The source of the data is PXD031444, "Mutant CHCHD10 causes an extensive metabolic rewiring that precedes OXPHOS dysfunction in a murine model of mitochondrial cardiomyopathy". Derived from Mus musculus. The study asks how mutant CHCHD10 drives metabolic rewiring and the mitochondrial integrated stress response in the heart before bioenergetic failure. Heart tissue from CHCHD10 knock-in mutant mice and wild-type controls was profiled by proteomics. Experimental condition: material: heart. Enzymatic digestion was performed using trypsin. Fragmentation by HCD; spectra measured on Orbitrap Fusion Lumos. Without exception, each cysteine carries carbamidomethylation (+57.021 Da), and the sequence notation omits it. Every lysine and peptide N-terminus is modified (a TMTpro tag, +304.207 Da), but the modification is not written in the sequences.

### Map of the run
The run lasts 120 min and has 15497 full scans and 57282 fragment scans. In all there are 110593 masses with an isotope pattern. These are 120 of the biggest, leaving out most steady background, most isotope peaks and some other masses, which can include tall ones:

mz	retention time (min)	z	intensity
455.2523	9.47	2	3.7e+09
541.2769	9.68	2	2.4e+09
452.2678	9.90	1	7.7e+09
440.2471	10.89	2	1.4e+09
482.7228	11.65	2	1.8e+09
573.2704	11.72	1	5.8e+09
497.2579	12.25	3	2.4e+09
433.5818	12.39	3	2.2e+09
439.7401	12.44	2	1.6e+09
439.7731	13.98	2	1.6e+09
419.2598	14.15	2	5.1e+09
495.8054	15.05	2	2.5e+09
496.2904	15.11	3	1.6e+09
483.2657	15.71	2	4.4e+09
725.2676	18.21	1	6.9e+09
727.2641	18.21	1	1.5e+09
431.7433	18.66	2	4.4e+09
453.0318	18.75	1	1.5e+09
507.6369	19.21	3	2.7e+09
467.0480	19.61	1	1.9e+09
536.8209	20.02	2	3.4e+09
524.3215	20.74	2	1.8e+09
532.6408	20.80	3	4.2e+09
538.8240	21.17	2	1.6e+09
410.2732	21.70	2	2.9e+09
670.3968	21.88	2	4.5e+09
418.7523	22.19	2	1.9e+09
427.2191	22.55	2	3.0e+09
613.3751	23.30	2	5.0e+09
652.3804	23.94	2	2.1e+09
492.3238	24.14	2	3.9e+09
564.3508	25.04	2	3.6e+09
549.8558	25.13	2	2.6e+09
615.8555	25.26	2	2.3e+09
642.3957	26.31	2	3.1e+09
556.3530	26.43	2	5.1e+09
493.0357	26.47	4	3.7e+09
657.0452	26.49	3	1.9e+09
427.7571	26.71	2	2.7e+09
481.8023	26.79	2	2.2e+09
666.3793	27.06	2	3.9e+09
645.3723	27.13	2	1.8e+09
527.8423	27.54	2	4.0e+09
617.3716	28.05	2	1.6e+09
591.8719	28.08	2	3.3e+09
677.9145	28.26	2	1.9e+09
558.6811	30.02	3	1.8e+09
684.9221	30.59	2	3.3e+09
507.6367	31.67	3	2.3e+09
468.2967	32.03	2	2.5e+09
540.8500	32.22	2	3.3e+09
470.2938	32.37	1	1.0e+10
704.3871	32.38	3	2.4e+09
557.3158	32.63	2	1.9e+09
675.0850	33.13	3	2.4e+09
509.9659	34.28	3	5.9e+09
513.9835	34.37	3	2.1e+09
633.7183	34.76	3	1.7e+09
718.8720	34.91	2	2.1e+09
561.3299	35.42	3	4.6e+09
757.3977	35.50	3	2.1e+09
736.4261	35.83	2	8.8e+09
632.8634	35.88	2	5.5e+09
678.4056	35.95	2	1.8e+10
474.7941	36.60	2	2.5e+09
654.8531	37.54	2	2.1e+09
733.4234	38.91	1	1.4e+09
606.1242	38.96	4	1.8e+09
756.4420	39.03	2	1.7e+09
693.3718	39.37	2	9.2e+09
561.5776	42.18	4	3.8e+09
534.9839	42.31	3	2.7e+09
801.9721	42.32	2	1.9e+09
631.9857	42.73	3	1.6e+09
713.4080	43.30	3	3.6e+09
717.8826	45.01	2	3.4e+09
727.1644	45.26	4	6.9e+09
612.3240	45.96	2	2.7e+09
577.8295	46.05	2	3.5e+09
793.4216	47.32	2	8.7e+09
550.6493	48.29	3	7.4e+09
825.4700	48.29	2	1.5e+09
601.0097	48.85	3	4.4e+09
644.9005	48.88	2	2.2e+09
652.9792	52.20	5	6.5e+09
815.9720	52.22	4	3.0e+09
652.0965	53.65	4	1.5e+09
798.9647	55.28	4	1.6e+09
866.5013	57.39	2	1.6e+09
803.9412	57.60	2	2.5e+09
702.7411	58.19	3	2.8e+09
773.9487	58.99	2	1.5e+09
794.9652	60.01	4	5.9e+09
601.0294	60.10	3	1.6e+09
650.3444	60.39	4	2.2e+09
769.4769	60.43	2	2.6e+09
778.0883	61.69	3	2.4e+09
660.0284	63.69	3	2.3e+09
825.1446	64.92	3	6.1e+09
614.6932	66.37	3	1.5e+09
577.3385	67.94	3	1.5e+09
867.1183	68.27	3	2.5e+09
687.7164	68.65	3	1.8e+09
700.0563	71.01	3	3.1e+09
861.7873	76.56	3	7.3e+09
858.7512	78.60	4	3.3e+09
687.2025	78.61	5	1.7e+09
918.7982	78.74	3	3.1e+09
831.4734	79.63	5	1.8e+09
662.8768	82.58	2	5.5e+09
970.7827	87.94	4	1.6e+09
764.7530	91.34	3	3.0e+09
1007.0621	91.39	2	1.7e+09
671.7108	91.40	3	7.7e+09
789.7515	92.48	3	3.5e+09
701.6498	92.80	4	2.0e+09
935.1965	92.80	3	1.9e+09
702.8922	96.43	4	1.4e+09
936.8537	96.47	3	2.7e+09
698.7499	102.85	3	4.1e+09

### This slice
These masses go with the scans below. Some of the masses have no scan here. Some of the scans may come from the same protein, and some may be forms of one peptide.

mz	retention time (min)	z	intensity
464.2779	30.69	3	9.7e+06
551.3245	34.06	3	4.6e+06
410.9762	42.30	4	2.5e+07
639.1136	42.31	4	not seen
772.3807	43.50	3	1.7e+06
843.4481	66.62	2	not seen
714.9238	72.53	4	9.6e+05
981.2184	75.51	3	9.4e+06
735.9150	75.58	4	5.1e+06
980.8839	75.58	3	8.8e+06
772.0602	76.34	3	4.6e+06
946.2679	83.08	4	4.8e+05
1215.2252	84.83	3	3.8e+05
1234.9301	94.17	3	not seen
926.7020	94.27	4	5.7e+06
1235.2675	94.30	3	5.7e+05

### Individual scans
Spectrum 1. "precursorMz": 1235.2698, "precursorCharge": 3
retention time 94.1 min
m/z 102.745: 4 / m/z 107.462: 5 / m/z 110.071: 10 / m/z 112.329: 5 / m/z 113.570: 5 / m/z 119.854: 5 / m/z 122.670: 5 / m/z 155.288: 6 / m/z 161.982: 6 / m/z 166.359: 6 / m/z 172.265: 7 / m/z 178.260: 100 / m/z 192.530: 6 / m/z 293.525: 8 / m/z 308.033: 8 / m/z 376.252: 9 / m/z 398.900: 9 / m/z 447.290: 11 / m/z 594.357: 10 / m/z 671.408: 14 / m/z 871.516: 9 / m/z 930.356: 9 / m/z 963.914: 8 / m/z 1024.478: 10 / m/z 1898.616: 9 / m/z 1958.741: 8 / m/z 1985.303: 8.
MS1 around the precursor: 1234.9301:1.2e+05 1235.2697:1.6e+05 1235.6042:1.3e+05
Peak annotations: 671.408 (y3); 871.516 (y5); 376.252 (b1); 447.290 (b2); 594.357 (b3); 1024.478 (y15-H2O^2); 110.071 (imm(H))
Ranked matches: {"AAFFVTLDEDSHCYNPDDETSLSLYGK at M+1": "60%", "none of these": "40%"}
From: Carnitine O-palmitoyltransferase 1, muscle isoform (Cpt1b, Q924X2), if the peptide is right

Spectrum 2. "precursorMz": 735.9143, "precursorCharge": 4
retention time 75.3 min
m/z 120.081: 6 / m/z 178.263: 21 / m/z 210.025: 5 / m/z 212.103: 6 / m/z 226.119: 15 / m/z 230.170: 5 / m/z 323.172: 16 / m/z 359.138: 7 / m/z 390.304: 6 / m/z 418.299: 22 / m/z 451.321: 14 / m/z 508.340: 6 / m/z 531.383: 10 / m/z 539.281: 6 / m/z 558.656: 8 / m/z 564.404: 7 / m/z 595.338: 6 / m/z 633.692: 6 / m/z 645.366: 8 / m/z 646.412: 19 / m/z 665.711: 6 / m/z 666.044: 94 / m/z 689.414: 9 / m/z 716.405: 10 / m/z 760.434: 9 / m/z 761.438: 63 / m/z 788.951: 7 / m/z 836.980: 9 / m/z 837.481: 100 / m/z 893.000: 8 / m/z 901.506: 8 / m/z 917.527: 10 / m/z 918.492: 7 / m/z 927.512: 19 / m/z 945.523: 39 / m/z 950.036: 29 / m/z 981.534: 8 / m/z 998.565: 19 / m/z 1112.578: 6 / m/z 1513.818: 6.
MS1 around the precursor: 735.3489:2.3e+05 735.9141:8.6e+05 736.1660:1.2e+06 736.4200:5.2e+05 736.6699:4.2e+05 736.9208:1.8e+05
Peak annotations: 645.366 (y7); 716.405 (y8); 788.951 (y13^2); 837.481 (y14^2); 558.656 (y14^3); 901.506 (y15^2); 950.036 (y16^2); 633.692 (y16^3); 998.565 (y17^2); 666.044 (y17^3); 418.299 (b1); 531.383 (b2); 646.412 (b3); 761.438 (b4); 945.523 (b6); 893.000 (y15-NH3^2); 927.512 (b6-H2O); 390.304 (a1); 917.527 (a6); 226.119 (int. PQ); 323.172 (int. PPQ)
Ranked matches: {"ILDDPSPPQPGEEKLAALTAGGR": "99%"}
From: Carnitine O-palmitoyltransferase 1, muscle isoform (Cpt1b, Q924X2)

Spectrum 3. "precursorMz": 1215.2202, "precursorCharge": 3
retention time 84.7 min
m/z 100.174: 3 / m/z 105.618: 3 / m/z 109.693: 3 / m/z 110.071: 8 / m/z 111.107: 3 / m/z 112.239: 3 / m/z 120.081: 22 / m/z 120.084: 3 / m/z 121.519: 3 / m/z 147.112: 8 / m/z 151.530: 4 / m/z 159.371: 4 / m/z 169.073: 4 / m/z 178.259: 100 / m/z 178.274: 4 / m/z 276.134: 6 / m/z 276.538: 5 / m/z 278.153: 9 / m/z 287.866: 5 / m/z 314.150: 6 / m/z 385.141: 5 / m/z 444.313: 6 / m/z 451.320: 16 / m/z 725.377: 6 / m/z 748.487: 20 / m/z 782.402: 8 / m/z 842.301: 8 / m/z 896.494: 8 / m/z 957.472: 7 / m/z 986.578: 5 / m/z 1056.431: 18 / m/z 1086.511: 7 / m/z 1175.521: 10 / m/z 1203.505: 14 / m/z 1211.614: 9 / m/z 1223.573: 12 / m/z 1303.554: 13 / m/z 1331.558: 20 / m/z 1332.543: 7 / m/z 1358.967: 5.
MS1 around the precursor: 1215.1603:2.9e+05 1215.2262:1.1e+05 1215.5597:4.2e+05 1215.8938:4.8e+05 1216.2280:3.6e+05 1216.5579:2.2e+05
Peak annotations: no assignments
Ranked matches: no confident match

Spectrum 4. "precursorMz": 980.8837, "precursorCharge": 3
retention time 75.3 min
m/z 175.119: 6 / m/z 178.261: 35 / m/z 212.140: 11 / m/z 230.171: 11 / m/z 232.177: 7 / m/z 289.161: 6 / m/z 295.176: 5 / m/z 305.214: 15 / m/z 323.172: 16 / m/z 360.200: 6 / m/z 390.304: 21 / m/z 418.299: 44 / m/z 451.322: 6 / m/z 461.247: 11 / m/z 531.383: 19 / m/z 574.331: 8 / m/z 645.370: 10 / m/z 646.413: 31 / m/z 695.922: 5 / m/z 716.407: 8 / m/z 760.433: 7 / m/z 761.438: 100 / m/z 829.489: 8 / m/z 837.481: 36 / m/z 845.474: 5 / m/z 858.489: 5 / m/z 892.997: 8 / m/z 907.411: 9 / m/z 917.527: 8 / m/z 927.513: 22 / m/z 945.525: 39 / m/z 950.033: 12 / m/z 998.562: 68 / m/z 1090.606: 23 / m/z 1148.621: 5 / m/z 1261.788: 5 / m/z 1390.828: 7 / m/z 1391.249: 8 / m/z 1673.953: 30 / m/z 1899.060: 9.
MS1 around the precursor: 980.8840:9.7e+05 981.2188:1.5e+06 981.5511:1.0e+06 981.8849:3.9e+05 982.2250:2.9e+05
Same neutral mass as scan 2, in a different charge state and at about the same time. Recurring here: that scan's b3, b4, b6, y7, y8, y14^2, y16^2 and y17^2.
Peak annotations: 175.119 (y1); 289.161 (y3); 360.200 (y4); 461.247 (y5); 574.331 (y6); 645.370 (y7); 716.407 (y8); 829.489 (y9); 1261.788 (y10); 1390.828 (y11); 695.922 (y11^2); 1673.953 (y14); 837.481 (y14^2); 1899.060 (y16); 950.033 (y16^2); 998.562 (y17^2); 1090.606 (y19^2); 418.299 (b1); 531.383 (b2); 646.413 (b3); 761.438 (b4); 858.489 (b5); 945.525 (b6); 892.997 (y15-NH3^2); 927.513 (b6-H2O); 390.304 (a1); 917.527 (a6); 323.172 (int. PPQ); 845.474 (int. PGEEK); 305.214 (whole tag)
Ranked matches: {"ILDDPSPPQPGEEKLAALTAGGR": "99%"}
From: Carnitine O-palmitoyltransferase 1, muscle isoform (Cpt1b, Q924X2)

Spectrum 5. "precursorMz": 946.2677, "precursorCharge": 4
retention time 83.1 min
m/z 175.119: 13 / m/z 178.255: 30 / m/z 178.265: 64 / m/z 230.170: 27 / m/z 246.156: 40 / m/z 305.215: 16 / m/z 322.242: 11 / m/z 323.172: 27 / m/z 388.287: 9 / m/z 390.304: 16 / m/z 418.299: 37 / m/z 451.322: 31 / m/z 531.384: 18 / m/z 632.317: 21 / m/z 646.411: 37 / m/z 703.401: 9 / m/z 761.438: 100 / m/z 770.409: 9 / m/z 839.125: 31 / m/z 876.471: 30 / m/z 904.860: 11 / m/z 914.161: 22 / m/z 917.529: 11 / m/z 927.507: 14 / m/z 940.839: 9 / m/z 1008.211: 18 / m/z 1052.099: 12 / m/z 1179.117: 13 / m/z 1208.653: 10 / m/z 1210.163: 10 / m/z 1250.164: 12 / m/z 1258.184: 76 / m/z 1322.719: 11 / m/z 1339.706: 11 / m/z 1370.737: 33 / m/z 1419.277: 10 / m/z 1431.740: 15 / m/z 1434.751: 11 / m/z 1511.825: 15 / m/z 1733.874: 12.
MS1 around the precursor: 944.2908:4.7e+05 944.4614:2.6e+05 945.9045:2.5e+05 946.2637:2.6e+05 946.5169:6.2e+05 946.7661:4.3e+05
Against scan 4, the neutral mass is about 841.41 Da heavier. Shared peaks include that scan's b1, b2, b3, b4 and y1. Shifted by that mass, divided by the ion's charge: scan 4's y14^2 to 1258.184 (y21^2 here), y16^2 to 1370.737 (y23^2 here), y17^2 to 1419.277 (y24^2 here).
Peak annotations: 175.119 (y1); 246.156 (y2); 632.317 (y5); 1052.099 (y17^2); 1258.184 (y21^2); 839.125 (y21^3); 1370.737 (y23^2); 914.161 (y23^3); 1419.277 (y24^2); 418.299 (b1); 531.384 (b2); 646.411 (b3); 761.438 (b4); 770.409 (y15-H2O^2); 927.507 (b6-H2O); 390.304 (a1); 323.172 (int. PPQ); 305.215 (whole tag)
Ranked matches: {"ILDDPSPPQPGEEKLAALTAGGRVEWAEAR": "90%"}
From: Carnitine O-palmitoyltransferase 1, muscle isoform (Cpt1b, Q924X2)

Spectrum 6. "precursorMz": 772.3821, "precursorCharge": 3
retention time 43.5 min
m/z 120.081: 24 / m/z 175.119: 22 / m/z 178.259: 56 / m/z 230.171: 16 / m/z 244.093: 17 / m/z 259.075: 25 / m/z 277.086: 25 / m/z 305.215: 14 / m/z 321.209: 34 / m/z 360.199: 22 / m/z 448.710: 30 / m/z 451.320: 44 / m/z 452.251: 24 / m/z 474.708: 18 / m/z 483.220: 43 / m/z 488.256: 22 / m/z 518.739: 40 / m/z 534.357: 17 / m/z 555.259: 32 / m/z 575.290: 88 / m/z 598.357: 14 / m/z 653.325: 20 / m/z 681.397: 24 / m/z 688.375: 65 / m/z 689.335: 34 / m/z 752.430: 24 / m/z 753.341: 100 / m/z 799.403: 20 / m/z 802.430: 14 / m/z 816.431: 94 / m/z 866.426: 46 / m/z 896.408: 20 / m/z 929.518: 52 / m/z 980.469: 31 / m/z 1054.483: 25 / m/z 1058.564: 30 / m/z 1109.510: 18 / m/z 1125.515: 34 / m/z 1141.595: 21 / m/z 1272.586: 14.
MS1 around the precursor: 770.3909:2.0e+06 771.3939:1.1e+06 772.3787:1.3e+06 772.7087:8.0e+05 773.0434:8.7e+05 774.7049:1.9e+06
Peak annotations: 451.320 (y1); 598.357 (y2); 816.431 (y4); 653.325 (b3); 896.408 (b5); 1054.483 (b7); 1125.515 (b8); 1272.586 (b9); 534.357 (y2-CH4SO); 681.397 (y3-CH4SO); 752.430 (y4-CH4SO); 799.403 (y4-NH3); 120.081 (imm(F)); 305.215 (whole tag)
Ranked matches: {"SCTNESAAFVQAM[Oxidation]M[Oxidation]K": "99%"}
From: Carnitine O-palmitoyltransferase 1, muscle isoform (Cpt1b, Q924X2)
Likely also present: M[Oxidation]EGDLNEM[Oxidation]EIQLSQANR, charge 3, m/z 772.04; its peaks: 175.119 (y1); 360.199 (y3); 488.256 (y4); 575.290 (y5); 688.375 (y6); 753.341 (b4); 866.426 (b5); 929.518 (y8); 980.469 (b6); 1058.564 (y9); 1109.510 (b7)

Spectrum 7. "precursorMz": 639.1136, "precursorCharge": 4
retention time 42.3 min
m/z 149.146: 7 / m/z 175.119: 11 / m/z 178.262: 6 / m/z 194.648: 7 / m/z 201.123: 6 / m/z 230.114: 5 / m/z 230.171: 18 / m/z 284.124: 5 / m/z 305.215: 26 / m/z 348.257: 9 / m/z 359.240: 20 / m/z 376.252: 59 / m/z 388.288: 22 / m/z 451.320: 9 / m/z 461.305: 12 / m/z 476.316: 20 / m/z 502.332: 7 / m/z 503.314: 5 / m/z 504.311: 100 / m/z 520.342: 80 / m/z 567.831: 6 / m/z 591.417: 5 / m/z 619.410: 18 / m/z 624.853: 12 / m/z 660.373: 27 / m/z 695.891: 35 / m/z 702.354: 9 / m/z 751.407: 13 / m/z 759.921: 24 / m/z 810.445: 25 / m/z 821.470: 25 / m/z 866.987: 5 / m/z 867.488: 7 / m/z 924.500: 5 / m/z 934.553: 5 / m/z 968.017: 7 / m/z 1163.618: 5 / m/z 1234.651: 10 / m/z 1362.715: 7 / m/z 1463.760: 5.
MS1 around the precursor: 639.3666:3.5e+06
Peak annotations: no assignments
Ranked matches: no confident match

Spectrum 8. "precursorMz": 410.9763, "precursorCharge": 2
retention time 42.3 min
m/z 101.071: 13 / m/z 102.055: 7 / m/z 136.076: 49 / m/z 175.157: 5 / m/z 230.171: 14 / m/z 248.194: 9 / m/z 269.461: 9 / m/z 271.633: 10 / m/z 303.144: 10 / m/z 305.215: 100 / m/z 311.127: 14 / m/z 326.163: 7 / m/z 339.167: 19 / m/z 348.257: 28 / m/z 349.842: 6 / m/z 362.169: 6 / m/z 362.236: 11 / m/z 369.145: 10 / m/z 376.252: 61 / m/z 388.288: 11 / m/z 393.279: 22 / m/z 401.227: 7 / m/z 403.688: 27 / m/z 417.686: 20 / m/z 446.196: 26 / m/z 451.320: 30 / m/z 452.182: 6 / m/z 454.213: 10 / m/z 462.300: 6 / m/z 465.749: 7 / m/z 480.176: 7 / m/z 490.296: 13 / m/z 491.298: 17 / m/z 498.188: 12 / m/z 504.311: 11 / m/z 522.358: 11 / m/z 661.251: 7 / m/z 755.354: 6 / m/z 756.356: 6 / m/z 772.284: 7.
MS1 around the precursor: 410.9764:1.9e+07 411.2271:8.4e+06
Peak annotations: no assignments
Ranked matches: no confident match

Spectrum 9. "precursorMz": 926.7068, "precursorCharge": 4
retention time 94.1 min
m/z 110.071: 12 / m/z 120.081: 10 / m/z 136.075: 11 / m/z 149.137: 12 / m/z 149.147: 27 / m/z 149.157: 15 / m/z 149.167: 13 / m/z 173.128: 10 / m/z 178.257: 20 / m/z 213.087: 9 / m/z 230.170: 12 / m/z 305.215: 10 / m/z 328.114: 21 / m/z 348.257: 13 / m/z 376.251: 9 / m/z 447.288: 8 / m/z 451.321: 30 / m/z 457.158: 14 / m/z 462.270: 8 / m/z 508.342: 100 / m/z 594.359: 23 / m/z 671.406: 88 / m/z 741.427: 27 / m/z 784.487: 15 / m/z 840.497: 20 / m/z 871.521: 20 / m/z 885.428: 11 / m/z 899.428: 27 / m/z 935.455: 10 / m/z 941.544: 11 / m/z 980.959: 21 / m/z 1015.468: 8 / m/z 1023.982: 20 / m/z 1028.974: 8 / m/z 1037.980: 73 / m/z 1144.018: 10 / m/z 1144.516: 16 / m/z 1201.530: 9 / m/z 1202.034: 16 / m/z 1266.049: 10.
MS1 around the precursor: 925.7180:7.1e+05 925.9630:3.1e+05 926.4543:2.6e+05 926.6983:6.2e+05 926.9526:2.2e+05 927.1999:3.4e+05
Peak annotations: 451.321 (y1); 508.342 (y2); 671.406 (y3); 784.487 (y4); 871.521 (y5); 376.251 (b1); 447.288 (b2); 594.359 (b3); 741.427 (b4); 840.497 (b5); 941.544 (b6); 899.428 (b13^2); 980.959 (b14^2); 1037.980 (b15^2); 1144.018 (b17^2); 1201.530 (b18^2); 1266.049 (b19^2); 1028.974 (b15-H2O^2); 348.257 (a1); 213.087 (int. PD); 328.114 (int. PDD); 457.158 (int. PDDE); 110.071 (imm(H)); 120.081 (imm(F)); 136.075 (imm(Y)); 305.215 (whole tag); 1144.516 (b17^2+i); 1202.034 (b18^2+i)
Ranked matches: {"AAFFVTLDEDSHCYNPDDETSLSLYGK at M+1": "99%"}
From: Carnitine O-palmitoyltransferase 1, muscle isoform (Cpt1b, Q924X2)

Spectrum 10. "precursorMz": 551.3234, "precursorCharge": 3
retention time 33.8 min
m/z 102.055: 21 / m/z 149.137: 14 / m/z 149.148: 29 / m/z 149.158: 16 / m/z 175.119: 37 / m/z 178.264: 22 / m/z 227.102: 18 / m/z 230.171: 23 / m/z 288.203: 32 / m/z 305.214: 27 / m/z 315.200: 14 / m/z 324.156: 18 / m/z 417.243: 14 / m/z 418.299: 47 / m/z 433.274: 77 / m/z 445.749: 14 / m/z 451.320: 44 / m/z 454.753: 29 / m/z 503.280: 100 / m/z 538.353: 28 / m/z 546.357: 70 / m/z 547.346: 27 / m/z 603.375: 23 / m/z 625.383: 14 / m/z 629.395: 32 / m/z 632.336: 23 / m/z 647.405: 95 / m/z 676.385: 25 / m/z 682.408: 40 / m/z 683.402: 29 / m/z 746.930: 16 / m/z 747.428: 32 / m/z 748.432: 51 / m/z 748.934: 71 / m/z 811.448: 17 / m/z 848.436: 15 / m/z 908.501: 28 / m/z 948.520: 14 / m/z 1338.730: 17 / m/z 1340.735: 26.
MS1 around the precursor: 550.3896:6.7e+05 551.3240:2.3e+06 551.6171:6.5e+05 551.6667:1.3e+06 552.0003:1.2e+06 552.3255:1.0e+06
Peak annotations: 451.320 (y1); 538.353 (y2); 625.383 (y3); 682.408 (y4); 811.448 (y5); 908.501 (y6); 454.753 (y6^2); 503.280 (y7^2); 433.274 (b1); 546.357 (b2); 647.405 (b3); 445.749 (y6-H2O^2); 629.395 (b3-H2O); 227.102 (int. PE); 324.156 (int. PPE); 102.055 (imm(E)); 305.214 (whole tag)
Ranked matches: {"QLTPPEGSSK": "99%"}
From: Eukaryotic translation initiation factor 3 subunit C (Eif3c, Q8R1B4)

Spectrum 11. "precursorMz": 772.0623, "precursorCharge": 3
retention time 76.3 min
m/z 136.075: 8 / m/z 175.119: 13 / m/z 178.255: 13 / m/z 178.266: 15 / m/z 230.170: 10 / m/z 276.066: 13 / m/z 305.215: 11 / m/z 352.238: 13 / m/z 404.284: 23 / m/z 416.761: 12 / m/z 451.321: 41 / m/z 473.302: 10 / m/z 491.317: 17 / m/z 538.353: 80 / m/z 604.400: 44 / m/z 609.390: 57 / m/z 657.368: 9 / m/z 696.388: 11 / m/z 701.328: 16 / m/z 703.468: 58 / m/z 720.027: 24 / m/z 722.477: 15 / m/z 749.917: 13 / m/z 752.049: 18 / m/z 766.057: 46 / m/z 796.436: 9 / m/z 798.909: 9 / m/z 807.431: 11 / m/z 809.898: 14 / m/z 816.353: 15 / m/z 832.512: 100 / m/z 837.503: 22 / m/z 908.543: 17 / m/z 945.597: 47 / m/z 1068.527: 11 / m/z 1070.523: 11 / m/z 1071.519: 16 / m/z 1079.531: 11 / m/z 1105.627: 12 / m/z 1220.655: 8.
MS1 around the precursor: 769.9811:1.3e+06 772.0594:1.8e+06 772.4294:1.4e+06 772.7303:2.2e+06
Peak annotations: 175.119 (y1); 701.328 (y5); 816.353 (y6); 809.898 (y13^2); 696.388 (b3); 749.917 (b10^2); 807.431 (b11^2); 798.909 (b11-NH3^2); 766.057 (precursor-H2O^3); 136.075 (imm(Y)); 305.215 (whole tag)
Ranked matches: {"YLDSVRPLLDDEAYYR plus a sodium ion in place of a proton (+21.982 Da), site not determined": "40%", "none of these": "60%"}
From: Carnitine O-palmitoyltransferase 1, muscle isoform (Cpt1b, Q924X2), if the peptide is right

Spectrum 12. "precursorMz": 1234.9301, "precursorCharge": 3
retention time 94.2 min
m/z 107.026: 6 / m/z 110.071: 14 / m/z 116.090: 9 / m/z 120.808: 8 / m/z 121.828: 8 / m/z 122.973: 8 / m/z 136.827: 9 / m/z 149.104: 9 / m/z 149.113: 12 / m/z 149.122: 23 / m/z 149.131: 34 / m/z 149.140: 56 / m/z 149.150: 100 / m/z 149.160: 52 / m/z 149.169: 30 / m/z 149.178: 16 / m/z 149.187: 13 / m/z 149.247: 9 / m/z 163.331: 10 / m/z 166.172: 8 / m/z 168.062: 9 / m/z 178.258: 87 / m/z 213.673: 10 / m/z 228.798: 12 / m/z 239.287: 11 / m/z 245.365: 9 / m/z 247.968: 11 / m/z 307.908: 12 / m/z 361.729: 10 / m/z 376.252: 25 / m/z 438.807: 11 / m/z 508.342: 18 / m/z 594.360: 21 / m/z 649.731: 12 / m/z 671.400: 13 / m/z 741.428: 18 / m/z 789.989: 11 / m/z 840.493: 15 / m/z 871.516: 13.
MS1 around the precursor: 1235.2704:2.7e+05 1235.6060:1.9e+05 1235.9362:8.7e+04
Peak annotations: 508.342 (y2); 671.400 (y3); 871.516 (y5); 376.252 (b1); 594.360 (b3); 741.428 (b4); 840.493 (b5); 110.071 (imm(H))
Ranked matches: {"AAFFVTLDEDSHCYNPDDETSLSLYGK": "90%"}
From: Carnitine O-palmitoyltransferase 1, muscle isoform (Cpt1b, Q924X2)

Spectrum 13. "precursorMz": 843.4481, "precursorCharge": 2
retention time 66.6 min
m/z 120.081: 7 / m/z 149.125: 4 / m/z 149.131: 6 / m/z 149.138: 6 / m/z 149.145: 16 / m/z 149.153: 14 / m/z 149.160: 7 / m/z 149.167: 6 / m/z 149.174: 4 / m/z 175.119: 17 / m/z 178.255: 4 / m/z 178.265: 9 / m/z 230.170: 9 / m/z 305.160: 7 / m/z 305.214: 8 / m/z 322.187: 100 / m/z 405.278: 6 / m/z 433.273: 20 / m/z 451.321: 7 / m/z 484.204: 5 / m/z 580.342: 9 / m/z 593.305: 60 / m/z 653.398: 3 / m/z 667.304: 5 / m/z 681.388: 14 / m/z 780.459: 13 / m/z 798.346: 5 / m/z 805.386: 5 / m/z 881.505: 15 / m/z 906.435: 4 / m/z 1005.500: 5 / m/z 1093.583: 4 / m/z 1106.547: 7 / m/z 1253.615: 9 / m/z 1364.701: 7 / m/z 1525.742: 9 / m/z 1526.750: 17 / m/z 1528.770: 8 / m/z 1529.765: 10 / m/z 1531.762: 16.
Peak annotations: 175.119 (y1); 322.187 (y2); 593.305 (y5); 805.386 (y7); 906.435 (y8); 1005.500 (y9); 1106.547 (y10); 1253.615 (y11); 433.273 (b1); 580.342 (b2); 681.388 (b3); 780.459 (b4); 881.505 (b5); 1093.583 (b7); 1364.701 (b10); 305.160 (y2-NH3); 405.278 (a1); 653.398 (a3); 484.204 (int. PDGVD); 120.081 (imm(F)); 305.214 (whole tag)
Ranked matches: {"QFTVTPDGVDFR": "99%"}
From: Carnitine O-palmitoyltransferase 1, muscle isoform (Cpt1b, Q924X2)

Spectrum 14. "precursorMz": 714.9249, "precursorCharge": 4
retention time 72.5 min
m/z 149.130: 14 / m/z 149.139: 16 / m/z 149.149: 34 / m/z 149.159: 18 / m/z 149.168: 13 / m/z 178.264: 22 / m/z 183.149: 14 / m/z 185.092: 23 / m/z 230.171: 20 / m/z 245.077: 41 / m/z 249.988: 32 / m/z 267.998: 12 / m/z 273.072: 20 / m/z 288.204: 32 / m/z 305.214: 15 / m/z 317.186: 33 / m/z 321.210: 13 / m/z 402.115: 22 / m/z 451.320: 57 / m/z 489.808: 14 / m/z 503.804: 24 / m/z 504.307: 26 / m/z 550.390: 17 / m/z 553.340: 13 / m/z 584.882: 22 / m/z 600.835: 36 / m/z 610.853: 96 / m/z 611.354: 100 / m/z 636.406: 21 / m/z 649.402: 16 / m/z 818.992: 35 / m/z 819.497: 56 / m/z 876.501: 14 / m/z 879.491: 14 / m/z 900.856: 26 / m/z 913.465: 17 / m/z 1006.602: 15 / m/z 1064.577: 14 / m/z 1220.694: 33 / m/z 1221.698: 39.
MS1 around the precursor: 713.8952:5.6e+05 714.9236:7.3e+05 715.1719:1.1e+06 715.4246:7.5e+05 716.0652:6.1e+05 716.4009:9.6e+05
Peak annotations: 451.320 (y1); 550.390 (y2); 584.882 (y5^2); 649.402 (y6^2); 818.992 (y9^2); 876.501 (y10^2); 317.186 (b3^2); 1006.602 (b6); 503.804 (b6^2); 553.340 (b7^2); 1220.694 (b8); 610.853 (b8^2); 305.214 (whole tag); 504.307 (b6^2+i); 611.354 (b8^2+i); 819.497 (y9^2+i); 1221.698 (b8+i)
Ranked matches: {"RGDFLIVDPIEEGEKVK": "99%"}
From: Probable RNA-binding protein EIF1AD (Eif1ad, Q3THJ3)

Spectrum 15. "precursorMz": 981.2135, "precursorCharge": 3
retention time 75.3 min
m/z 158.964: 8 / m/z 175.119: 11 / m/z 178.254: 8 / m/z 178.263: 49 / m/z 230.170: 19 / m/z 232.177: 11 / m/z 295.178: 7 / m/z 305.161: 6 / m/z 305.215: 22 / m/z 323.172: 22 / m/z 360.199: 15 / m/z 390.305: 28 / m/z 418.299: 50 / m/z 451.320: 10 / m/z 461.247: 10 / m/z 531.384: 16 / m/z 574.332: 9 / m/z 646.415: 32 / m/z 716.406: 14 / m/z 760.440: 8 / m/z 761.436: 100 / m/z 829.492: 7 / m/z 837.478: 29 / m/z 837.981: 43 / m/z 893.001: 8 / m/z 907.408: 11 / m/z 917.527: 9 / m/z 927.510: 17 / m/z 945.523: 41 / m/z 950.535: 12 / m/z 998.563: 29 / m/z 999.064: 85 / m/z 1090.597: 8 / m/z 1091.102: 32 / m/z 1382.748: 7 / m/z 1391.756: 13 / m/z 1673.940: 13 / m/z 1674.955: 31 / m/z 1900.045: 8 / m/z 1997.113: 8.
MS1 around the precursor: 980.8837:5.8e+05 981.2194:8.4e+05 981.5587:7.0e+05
Relative to scan 4, this peptide measures about 0.99 Da heavier. Shared peaks include that scan's y1, y4, y5, y6, y8, y9, y14 and y14^2. Shifted by that mass, divided by the ion's charge: scan 4's y16 to 1900.045, y16^2 to 950.535, y17^2 to 999.064, y19^2 to 1091.102.
Peak annotations: 175.119 (y1); 360.199 (y4); 461.247 (y5); 574.332 (y6); 716.406 (y8); 829.492 (y9); 760.440 (y12^2); 1673.940 (y14); 837.478 (y14^2); 1900.045 (y16); 950.535 (y16^2); 1997.113 (y17); 999.064 (y17^2); 1091.102 (y19^2); 418.299 (b1); 531.384 (b2); 646.415 (b3); 761.436 (b4); 945.523 (b6); 893.001 (y15-H2O^2); 927.510 (b6-H2O); 390.305 (a1); 917.527 (a6); 305.215 (whole tag); 837.981 (y14^2+i)
Ranked matches: {"ILDDPSPPQ[Deamidated]PGEEKLAALTAGGR": "90%", "ILDDPSPPQPGEEKLAALTAGGR at M+1": "5%"}
From: Carnitine O-palmitoyltransferase 1, muscle isoform (Cpt1b, Q924X2)

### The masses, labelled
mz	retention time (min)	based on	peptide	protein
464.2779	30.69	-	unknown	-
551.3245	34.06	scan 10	QLTPPEGSSK	Eif3c
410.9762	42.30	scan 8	unknown	-
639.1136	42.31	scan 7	unknown	-
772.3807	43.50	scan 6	SCTNESAAFVQAM[Oxidation]M[Oxidation]K	Cpt1b
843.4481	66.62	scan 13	QFTVTPDGVDFR	Cpt1b
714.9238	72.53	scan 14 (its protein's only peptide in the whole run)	RGDFLIVDPIEEGEKVK	Eif1ad (rests on one peptide)
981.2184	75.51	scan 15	ILDDPSPPQ[Deamidated]PGEEKLAALTAGGR	Cpt1b
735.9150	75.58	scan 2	ILDDPSPPQPGEEKLAALTAGGR	Cpt1b
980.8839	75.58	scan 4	ILDDPSPPQPGEEKLAALTAGGR	Cpt1b
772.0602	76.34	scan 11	YLDSVRPLLDDEAYYR + a sodium ion in place of a proton (+21.982 Da) (site open) (only a guess)	Cpt1b, if the peptide is right
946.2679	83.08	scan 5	ILDDPSPPQPGEEKLAALTAGGRVEWAEAR	Cpt1b
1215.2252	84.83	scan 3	unknown	-
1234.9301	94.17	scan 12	AAFFVTLDEDSHCYNPDDETSLSLYGK	Cpt1b
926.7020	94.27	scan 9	AAFFVTLDEDSHCYNPDDETSLSLYGK at M+1	Cpt1b
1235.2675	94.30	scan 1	AAFFVTLDEDSHCYNPDDETSLSLYGK at M+1 (uncertain)	Cpt1b, if the peptide is right

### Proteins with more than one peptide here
- Scans 2, 4, 5, 6, 9, 12, 13 and 15: 5 peptides of Carnitine O-palmitoyltransferase 1, muscle isoform (Cpt1b, Q924X2). These scans cover residues 11-22, 367-396, 415-441 and 607-621 of its 772 residues. Scans 1 and 11 may belong here too.